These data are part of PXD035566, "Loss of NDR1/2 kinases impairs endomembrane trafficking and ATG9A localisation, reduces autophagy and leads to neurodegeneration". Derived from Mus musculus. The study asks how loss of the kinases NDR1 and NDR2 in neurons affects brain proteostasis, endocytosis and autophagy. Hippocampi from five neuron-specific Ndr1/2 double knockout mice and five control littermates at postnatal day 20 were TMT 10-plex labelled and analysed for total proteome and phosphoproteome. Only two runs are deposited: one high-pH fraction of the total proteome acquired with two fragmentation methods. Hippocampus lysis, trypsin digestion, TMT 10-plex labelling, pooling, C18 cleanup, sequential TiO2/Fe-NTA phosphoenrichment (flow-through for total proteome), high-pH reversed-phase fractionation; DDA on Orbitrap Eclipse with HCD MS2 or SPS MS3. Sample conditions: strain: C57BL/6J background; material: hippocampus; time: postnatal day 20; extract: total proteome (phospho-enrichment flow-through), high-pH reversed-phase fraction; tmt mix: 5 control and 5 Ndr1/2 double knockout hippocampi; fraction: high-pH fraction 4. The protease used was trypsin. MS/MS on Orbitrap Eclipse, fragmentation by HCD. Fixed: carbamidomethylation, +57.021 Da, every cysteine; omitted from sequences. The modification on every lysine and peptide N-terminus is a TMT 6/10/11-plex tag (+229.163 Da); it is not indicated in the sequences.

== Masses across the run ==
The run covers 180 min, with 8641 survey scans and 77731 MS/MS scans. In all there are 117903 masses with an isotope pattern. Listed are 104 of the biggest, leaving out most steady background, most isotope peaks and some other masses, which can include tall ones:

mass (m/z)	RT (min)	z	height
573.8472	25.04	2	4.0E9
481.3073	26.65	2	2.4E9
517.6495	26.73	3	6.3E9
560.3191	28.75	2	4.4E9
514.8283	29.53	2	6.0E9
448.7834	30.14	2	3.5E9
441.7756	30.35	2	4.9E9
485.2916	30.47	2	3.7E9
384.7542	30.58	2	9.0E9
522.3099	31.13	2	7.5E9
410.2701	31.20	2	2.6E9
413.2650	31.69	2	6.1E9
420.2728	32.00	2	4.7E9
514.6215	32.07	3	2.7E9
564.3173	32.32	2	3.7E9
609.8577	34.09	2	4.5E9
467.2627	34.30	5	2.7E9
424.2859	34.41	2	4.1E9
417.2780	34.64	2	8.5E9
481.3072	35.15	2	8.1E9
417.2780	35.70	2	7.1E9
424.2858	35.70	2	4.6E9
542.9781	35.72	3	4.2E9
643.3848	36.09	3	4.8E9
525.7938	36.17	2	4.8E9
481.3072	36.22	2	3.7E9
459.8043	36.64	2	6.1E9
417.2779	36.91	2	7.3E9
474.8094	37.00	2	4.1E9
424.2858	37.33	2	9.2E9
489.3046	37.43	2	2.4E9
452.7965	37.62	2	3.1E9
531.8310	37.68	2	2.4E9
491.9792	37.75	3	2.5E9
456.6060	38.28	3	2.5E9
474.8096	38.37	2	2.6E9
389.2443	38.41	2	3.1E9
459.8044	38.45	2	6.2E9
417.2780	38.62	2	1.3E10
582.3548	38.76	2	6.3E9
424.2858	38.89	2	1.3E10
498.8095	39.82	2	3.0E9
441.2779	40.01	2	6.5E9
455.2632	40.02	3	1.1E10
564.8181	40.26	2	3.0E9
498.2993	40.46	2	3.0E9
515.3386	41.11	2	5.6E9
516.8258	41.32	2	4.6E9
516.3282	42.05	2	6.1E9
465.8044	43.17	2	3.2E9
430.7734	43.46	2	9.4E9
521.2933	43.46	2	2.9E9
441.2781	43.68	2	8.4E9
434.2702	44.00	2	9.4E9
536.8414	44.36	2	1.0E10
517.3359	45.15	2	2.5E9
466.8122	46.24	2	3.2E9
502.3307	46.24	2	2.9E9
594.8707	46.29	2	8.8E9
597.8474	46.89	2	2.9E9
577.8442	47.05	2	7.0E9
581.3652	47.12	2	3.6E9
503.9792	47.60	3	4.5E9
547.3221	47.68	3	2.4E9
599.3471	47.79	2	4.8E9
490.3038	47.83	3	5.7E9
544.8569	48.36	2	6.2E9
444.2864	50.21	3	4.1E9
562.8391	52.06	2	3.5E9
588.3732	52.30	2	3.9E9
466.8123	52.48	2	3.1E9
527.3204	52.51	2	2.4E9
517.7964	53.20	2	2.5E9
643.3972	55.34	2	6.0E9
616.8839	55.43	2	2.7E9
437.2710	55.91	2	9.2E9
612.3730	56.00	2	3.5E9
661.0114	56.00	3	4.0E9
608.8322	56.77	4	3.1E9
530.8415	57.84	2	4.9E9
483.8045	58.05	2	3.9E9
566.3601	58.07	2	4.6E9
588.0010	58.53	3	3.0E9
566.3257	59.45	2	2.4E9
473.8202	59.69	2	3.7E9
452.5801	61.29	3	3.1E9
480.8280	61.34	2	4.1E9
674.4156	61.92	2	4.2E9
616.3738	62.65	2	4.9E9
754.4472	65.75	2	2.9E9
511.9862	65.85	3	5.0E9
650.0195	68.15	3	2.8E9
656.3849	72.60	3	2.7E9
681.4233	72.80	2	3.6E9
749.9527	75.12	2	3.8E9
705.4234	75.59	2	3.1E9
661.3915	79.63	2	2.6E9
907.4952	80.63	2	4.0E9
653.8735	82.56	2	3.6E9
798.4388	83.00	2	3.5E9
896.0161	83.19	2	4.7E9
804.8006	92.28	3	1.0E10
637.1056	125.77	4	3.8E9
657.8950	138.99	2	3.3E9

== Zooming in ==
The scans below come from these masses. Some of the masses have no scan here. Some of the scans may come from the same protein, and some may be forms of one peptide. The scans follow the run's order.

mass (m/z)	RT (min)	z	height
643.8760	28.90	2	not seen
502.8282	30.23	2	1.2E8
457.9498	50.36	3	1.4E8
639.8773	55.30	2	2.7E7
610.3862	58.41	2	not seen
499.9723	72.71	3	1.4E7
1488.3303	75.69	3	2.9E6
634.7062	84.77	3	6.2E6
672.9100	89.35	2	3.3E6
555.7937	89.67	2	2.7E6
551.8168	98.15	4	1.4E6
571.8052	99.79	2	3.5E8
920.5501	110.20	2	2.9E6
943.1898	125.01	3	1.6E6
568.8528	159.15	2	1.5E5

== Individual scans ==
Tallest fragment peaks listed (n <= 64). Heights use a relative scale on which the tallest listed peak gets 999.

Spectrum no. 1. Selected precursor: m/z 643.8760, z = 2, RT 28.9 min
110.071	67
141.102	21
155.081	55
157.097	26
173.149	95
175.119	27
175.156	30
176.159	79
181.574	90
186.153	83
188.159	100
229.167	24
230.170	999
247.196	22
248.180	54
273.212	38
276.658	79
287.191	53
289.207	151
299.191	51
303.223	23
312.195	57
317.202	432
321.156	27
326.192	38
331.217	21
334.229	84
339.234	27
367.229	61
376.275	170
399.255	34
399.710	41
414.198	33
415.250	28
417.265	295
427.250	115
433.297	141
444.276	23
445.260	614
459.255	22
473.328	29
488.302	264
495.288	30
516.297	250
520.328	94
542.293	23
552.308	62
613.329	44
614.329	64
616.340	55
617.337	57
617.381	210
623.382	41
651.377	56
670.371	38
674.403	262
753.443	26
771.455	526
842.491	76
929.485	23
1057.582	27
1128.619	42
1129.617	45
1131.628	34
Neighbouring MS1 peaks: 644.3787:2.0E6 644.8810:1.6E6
Rank 1: SQAPGPSGK (99%)
From: Hydroxyacid-oxoacid transhydrogenase, mitochondrial (Adhfe1, Q8R0N6)
Peak assignments: {"376.28": "y1", "433.30": "y2", "520.33": "y3", "617.38": "y4", "674.40": "y5", "771.46": "y6", "842.49": "y7", "317.20": "b1", "445.26": "b2", "516.30": "b3", "670.37": "b5", "753.44": "y6-H2O", "427.25": "b2-H2O", "289.21": "a1", "417.27": "a2", "488.30": "a3", "155.08": "internal PG", "230.17": "intact tag"}

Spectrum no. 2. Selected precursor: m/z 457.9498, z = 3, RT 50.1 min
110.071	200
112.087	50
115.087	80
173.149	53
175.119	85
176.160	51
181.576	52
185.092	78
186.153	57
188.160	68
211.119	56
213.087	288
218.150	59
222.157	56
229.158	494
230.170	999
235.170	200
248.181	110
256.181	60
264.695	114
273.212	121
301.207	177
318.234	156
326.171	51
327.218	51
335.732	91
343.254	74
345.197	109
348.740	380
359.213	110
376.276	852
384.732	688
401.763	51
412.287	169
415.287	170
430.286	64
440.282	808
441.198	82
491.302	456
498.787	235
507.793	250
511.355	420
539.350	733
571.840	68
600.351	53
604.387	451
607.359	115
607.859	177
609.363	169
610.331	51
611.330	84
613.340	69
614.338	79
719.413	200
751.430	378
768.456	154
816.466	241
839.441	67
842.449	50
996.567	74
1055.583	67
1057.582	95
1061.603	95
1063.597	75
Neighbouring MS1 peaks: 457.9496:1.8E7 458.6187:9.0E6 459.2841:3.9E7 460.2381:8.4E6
Rank 1: ARVPDLDK (99%)
From: Gamma-aminobutyric acid receptor-associated protein-like 1 (Gabarapl1, Q8R3R8)
Peak assignments: {"376.28": "y1", "491.30": "y2", "604.39": "y3", "719.41": "y4", "816.47": "y5", "301.21": "b1", "229.16": "b2++", "327.22": "b4++", "768.46": "b5", "384.73": "b5++", "996.57": "b7", "498.79": "b7++", "440.28": "b2-NH3", "539.35": "b3-NH3", "751.43": "b5-NH3", "273.21": "a1", "185.09": "internal PD-CO", "213.09": "internal PD", "326.17": "internal PDL", "441.20": "internal PDLD", "112.09": "immonium R-NH3", "230.17": "intact tag"}

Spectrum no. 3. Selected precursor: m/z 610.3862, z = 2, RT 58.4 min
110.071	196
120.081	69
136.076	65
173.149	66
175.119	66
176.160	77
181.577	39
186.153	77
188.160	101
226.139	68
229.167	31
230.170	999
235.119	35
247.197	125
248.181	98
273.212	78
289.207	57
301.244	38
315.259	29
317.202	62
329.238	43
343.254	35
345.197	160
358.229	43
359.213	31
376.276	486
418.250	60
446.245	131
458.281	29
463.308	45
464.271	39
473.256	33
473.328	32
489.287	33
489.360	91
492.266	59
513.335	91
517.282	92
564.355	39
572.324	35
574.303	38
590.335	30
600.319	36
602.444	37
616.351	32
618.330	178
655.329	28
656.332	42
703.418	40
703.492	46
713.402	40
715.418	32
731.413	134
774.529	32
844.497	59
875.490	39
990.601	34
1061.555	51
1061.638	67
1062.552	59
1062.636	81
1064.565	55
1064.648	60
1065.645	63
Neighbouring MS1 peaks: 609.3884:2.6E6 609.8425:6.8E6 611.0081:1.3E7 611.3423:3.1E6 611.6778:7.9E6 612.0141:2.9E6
Rank 1: SEATLIK (99%)
From: Disabled homolog 1 (Dab1, P97318)
Peak assignments: {"376.28": "y1", "489.36": "y2", "602.44": "y3", "703.49": "y4", "774.53": "y5", "317.20": "b1", "446.25": "b2", "517.28": "b3", "618.33": "b4", "731.41": "b5", "844.50": "b6", "600.32": "b4-H2O", "713.40": "b5-H2O", "289.21": "a1", "418.25": "a2", "489.29": "a3", "590.34": "a4", "703.42": "a5", "230.17": "intact tag"}

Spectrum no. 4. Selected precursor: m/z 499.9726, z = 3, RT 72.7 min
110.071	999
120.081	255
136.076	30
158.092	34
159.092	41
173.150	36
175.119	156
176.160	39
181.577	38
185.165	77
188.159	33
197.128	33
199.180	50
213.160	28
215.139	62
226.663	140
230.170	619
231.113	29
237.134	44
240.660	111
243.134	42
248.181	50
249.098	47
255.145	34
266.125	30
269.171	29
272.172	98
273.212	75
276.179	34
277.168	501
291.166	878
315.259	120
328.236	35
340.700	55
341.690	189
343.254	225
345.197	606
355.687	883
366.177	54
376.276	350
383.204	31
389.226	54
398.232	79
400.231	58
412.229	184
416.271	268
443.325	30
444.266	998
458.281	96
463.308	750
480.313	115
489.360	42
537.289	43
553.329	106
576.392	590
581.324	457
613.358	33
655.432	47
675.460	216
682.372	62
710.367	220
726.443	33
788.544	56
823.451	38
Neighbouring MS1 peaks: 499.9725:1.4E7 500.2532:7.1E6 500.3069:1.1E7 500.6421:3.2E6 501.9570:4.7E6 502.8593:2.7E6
Rank 1: DVHELVLSK (99%)
From: Structural maintenance of chromosomes flexible hinge domain-containing protein 1 (Smchd1, Q6P5D8)
Peak assignments: {"376.28": "y1", "463.31": "y2", "576.39": "y3", "675.46": "y4", "788.54": "y5", "345.20": "b1", "444.27": "b2", "581.32": "b3", "291.17": "b3++", "710.37": "b4", "355.69": "b4++", "823.45": "b5", "412.23": "b5++", "416.27": "a2", "553.33": "a3", "682.37": "a4", "185.17": "internal LV-CO", "213.16": "internal LV", "215.14": "internal EL-CO", "237.13": "internal VH", "243.13": "internal EL", "366.18": "internal VHE", "110.07": "immonium H", "230.17": "intact tag"}

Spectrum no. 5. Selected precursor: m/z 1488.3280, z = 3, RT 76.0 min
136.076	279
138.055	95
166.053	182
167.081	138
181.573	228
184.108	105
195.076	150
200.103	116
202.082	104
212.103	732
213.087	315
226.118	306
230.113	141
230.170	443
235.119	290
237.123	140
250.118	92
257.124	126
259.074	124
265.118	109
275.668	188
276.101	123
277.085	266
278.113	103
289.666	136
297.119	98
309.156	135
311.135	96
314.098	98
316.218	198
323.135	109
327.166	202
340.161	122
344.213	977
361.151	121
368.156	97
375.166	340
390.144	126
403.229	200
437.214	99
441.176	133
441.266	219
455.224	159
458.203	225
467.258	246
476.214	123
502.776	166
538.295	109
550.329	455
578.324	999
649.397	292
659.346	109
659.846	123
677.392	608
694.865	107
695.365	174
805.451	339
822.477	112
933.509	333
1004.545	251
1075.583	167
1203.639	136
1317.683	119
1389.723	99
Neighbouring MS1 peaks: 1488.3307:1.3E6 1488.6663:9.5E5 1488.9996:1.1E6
Rank 1: unidentified

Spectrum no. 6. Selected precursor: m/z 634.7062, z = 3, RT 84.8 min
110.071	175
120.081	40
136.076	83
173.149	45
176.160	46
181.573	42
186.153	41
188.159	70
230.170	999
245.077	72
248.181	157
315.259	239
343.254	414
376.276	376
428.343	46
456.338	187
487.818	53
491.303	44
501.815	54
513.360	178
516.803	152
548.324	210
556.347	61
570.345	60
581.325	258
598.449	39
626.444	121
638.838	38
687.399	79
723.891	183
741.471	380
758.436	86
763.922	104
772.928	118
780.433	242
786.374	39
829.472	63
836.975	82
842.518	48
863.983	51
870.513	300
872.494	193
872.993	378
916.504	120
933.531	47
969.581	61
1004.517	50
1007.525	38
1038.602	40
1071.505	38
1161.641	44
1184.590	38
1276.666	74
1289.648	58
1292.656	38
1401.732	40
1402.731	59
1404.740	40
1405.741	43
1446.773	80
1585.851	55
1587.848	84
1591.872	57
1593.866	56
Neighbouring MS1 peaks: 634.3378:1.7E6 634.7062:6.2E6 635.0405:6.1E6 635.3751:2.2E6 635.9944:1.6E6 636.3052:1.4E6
Rank 1: LIGIDEVSAARGDK (99%)
From: Disabled homolog 1 (Dab1, P97318)
Peak assignments: {"376.28": "y1", "491.30": "y2", "548.32": "y3", "933.53": "y7", "516.80": "y8++", "1161.64": "y9", "581.33": "y9++", "1276.67": "y10", "638.84": "y10++", "1446.77": "y12", "723.89": "y12++", "780.43": "y13++", "343.25": "b1", "456.34": "b2", "513.36": "b3", "626.44": "b4", "741.47": "b5", "870.51": "b6", "969.58": "b7", "763.92": "b13++", "687.40": "y4-NH3", "758.44": "y5-NH3", "829.47": "y6-NH3", "916.50": "y7-NH3", "1038.60": "b8-H2O", "315.26": "a1", "428.34": "a2", "598.45": "a4", "842.52": "a6", "245.08": "internal DE", "230.17": "intact tag"}

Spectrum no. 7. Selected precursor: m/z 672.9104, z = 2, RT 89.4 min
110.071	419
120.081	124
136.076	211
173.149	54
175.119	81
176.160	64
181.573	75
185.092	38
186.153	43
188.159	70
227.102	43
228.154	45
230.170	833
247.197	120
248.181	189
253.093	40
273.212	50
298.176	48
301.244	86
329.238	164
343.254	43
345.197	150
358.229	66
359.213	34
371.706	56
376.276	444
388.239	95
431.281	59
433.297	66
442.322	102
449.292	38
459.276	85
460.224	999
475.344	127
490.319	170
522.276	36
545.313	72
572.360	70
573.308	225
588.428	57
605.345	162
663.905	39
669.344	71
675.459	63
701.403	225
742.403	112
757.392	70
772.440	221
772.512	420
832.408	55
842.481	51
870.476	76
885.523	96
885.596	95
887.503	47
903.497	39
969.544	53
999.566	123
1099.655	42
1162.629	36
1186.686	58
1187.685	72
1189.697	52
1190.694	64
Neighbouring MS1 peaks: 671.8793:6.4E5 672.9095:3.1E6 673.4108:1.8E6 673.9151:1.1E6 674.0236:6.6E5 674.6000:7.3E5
Rank 1: DDIPSLVK (99%)
From: Hydroxyacid-oxoacid transhydrogenase, mitochondrial (Adhfe1, Q8R0N6)
Peak assignments: {"376.28": "y1", "475.34": "y2", "588.43": "y3", "675.46": "y4", "772.51": "y5", "885.60": "y6", "345.20": "b1", "460.22": "b2", "573.31": "b3", "757.39": "b5", "870.48": "b6", "969.54": "b7", "545.31": "a3", "842.48": "a6", "663.91": "prec-H2O++", "298.18": "internal IPS", "230.17": "intact tag"}
Likely also present: QTLEALNYLHDNK, charge 3, m/z 673.04; its peaks: b2 459.28, y2 490.32, b3 572.36, y3 605.35, b4 701.40, y4 742.40, b5 772.44, b6 885.52, b7 999.57, b8 1162.63

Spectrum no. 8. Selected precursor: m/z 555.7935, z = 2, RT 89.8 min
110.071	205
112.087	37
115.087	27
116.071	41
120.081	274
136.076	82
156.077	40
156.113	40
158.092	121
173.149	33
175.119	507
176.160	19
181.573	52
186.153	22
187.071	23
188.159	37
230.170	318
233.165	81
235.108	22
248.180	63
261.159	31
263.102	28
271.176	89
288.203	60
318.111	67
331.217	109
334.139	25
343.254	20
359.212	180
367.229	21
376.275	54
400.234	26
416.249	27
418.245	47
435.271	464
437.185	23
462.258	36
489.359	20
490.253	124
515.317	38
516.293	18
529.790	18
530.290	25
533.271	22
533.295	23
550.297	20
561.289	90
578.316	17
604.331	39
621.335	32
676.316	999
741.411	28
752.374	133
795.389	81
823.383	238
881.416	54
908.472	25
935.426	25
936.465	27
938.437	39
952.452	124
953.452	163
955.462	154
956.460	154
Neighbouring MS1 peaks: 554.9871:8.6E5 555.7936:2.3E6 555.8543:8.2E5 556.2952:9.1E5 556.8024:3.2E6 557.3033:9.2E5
Rank 1: EMADFLR (99%)
From: bMERB domain-containing protein 1 (Bmerb1, Q8R1Y2)
Peak assignments: {"175.12": "y1", "288.20": "y2", "435.27": "y3", "550.30": "y4", "621.34": "y5", "752.37": "y6", "359.21": "b1", "490.25": "b2", "561.29": "b3", "676.32": "b4", "823.38": "b5", "936.47": "b6", "158.09": "y1-NH3", "271.18": "y2-NH3", "418.25": "y3-NH3", "533.27": "y4-NH3", "331.22": "a1", "462.26": "a2", "533.30": "a3", "795.39": "a5", "908.47": "a6", "187.07": "internal AD", "233.17": "internal FL-CO", "235.11": "internal DF-CO", "261.16": "internal FL", "263.10": "internal DF", "318.11": "internal MAD", "334.14": "internal ADF", "112.09": "immonium R-NH3", "120.08": "immonium F", "230.17": "intact tag"}

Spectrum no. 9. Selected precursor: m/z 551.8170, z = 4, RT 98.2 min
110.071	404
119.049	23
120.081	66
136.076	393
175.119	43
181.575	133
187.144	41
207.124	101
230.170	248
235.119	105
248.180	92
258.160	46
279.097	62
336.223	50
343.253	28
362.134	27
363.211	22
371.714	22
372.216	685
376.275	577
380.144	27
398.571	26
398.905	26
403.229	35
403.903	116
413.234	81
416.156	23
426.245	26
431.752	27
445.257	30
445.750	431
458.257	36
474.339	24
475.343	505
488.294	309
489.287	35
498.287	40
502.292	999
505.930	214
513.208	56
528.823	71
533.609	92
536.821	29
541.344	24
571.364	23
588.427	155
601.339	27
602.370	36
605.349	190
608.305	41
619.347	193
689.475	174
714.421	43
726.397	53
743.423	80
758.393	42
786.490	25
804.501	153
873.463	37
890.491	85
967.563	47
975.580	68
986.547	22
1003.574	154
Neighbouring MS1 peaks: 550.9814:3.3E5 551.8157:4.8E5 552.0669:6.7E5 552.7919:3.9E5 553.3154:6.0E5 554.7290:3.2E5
Rank 1: ERIDFLPHYDTLVK (98%)
From: Structural maintenance of chromosomes flexible hinge domain-containing protein 1 (Smchd1, Q6P5D8)
Peak assignments: {"376.28": "y1", "475.34": "y2", "588.43": "y3", "689.48": "y4", "804.50": "y5", "967.56": "y6", "601.34": "y8++", "258.16": "b2++", "743.42": "b4", "372.22": "b4++", "890.49": "b5", "445.75": "b5++", "1003.57": "b6", "502.29": "b6++", "619.35": "b8++", "413.23": "b8+++", "758.39": "b10++", "505.93": "b10+++", "786.49": "y5-H2O", "498.29": "b2-NH3", "726.40": "b4-NH3", "363.21": "b4-H2O++", "873.46": "b5-NH3", "986.55": "b6-NH3", "975.58": "a6", "207.12": "internal PH-CO", "235.12": "internal PH", "279.10": "internal YD", "362.13": "internal YDT-H2O", "380.14": "internal YDT", "416.16": "internal HYD", "513.21": "internal PHYD", "110.07": "immonium H", "120.08": "immonium F", "136.08": "immonium Y", "230.17": "intact tag"}

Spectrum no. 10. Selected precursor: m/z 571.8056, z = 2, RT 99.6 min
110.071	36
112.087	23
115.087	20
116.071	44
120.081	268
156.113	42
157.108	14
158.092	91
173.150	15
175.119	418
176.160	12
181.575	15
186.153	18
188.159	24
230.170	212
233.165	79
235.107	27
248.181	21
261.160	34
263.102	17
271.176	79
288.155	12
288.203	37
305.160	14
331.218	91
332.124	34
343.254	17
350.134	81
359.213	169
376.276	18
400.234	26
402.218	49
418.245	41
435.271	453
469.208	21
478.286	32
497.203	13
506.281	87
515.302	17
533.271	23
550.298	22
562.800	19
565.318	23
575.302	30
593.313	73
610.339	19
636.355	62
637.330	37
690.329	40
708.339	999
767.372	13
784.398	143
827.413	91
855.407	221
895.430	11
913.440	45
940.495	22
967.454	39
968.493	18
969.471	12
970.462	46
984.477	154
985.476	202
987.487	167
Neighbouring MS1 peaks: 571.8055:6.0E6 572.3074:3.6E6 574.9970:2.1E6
Rank 1: EFSDFLR (98%)
From: Structural maintenance of chromosomes flexible hinge domain-containing protein 1 (Smchd1, Q6P5D8)
Peak assignments: {"175.12": "y1", "288.20": "y2", "435.27": "y3", "550.30": "y4", "637.33": "y5", "784.40": "y6", "359.21": "b1", "506.28": "b2", "593.31": "b3", "708.34": "b4", "855.41": "b5", "968.49": "b6", "157.11": "y1-H2O", "158.09": "y1-NH3", "271.18": "y2-NH3", "418.25": "y3-NH3", "533.27": "y4-NH3", "767.37": "y6-NH3", "575.30": "b3-H2O", "690.33": "b4-H2O", "331.22": "a1", "478.29": "a2", "565.32": "a3", "827.41": "a5", "940.50": "a6", "562.80": "prec-H2O++", "233.17": "internal FL-CO", "235.11": "internal FS", "261.16": "internal FL", "263.10": "internal DF", "332.12": "internal FSD-H2O", "350.13": "internal FSD", "497.20": "internal FSDF", "112.09": "immonium R-NH3", "120.08": "immonium F", "230.17": "intact tag"}

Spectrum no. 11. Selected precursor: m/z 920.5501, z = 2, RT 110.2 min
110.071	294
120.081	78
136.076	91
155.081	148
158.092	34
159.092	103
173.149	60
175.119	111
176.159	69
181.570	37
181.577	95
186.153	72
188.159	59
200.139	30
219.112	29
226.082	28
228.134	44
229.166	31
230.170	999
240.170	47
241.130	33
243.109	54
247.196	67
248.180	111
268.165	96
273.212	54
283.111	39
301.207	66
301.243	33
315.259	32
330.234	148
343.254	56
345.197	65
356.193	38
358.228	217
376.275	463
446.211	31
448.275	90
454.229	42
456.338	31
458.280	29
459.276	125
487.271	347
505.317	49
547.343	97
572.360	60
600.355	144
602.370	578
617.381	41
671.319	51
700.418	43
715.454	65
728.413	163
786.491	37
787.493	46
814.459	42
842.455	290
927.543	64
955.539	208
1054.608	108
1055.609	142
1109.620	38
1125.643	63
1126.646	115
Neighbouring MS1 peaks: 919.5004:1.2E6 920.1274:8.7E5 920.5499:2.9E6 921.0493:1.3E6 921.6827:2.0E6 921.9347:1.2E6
Rank 1: QELQNLVAIPEK (99%)
From: bMERB domain-containing protein 1 (Bmerb1, Q8R1Y2)
Peak assignments: {"376.28": "y1", "505.32": "y2", "602.37": "y3", "715.45": "y4", "786.49": "y5", "358.23": "b1", "487.27": "b2", "600.36": "b3", "728.41": "b4", "842.46": "b5", "955.54": "b6", "1054.61": "b7", "1125.64": "b8", "330.23": "a1", "459.28": "a2", "572.36": "a3", "700.42": "a4", "814.46": "a5", "927.54": "a6", "200.14": "internal NL-CO", "228.13": "internal NL", "243.11": "internal QN", "356.19": "internal LQN", "230.17": "intact tag", "1055.61": "b7 iso1"}

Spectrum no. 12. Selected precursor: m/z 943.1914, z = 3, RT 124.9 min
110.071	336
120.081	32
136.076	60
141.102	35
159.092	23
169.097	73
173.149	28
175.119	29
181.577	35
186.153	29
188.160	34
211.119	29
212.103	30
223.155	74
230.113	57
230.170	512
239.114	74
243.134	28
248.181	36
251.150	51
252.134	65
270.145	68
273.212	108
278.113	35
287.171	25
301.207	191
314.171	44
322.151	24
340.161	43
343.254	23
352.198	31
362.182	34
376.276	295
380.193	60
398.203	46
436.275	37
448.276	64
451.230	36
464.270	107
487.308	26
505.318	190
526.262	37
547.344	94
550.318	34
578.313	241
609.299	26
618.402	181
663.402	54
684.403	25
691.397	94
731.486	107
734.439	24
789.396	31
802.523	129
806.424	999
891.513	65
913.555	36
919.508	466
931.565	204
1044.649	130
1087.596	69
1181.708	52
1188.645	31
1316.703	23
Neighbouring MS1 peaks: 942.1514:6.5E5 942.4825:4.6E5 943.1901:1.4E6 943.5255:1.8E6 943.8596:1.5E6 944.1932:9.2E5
Rank 1: AYNIDIPATQQTTHIEALLEK (99%)
From: Structural maintenance of chromosomes flexible hinge domain-containing protein 1 (Smchd1, Q6P5D8)
Peak assignments: {"376.28": "y1", "505.32": "y2", "618.40": "y3", "731.49": "y4", "802.52": "y5", "931.57": "y6", "1044.65": "y7", "1181.71": "y8", "301.21": "b1", "464.27": "b2", "578.31": "b3", "691.40": "b4", "806.42": "b5", "919.51": "b6", "1087.60": "b8", "1188.65": "b9", "1316.70": "b10", "487.31": "y2-H2O", "913.56": "y6-H2O", "789.40": "b5-NH3", "273.21": "a1", "436.28": "a2", "550.32": "a3", "663.40": "a4", "891.51": "a6", "141.10": "internal PA-CO", "169.10": "internal PA", "211.12": "internal TH-CO", "212.10": "internal TQ-H2O", "223.16": "internal HI-CO", "230.11": "internal TQ", "239.11": "internal TH", "243.13": "internal IE", "251.15": "internal HI", "252.13": "internal PAT-H2O", "270.15": "internal PAT", "278.11": "internal YN", "314.17": "internal IEA", "322.15": "internal TTH-H2O", "340.16": "internal TTH", "352.20": "internal THI", "362.18": "internal HIE-H2O", "380.19": "internal HIE", "398.20": "internal PATQ", "451.23": "internal HIEA", "526.26": "internal PATQQ", "110.07": "immonium H", "136.08": "immonium Y", "230.17": "intact tag"}

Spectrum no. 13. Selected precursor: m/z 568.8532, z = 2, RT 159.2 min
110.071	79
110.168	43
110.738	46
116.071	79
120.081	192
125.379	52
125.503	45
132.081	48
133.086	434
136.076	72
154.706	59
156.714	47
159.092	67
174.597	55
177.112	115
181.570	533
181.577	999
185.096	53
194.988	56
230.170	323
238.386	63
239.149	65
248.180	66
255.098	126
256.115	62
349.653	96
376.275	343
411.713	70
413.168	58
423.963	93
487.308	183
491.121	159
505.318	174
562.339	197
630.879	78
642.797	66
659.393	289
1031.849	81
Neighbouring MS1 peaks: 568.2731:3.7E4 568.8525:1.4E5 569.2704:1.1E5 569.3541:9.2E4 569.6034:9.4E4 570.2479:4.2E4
Rank 1: not identified

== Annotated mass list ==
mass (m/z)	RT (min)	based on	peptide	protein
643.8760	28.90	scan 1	SQAPGPSGK	Adhfe1
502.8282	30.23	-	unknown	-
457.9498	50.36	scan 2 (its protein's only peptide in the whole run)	ARVPDLDK	Gabarapl1 (rests on one peptide)
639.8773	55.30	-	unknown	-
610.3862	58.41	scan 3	SEATLIK	Dab1
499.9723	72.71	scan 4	DVHELVLSK	Smchd1
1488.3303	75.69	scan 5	unknown	-
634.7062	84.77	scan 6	LIGIDEVSAARGDK	Dab1
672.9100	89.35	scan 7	DDIPSLVK	Adhfe1
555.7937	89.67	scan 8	EMADFLR	Bmerb1
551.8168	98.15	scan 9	ERIDFLPHYDTLVK	Smchd1
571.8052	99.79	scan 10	EFSDFLR	Smchd1
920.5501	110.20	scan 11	QELQNLVAIPEK	Bmerb1
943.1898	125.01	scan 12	AYNIDIPATQQTTHIEALLEK	Smchd1
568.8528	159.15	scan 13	unknown	-

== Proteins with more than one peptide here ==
- Scans 1 and 7: 2 peptides of Hydroxyacid-oxoacid transhydrogenase, mitochondrial (Adhfe1, Q8R0N6). These scans cover residues 31-39 and 426-433 of its 465 residues.
- Scans 3 and 6: 2 peptides of Disabled homolog 1 (Dab1, P97318). These scans cover residues 27-33 and 46-59 of its 588 residues.
- Scans 4, 9, 10 and 12: 4 peptides of Structural maintenance of chromosomes flexible hinge domain-containing protein 1 (Smchd1, Q6P5D8). These scans cover residues 113-126, 261-269, 1241-1247 and 1675-1695 of its 2007 residues.
- Scans 8 and 11: 2 peptides of bMERB domain-containing protein 1 (Bmerb1, Q8R1Y2). These scans cover residues 91-102 and 146-152 of its 203 residues.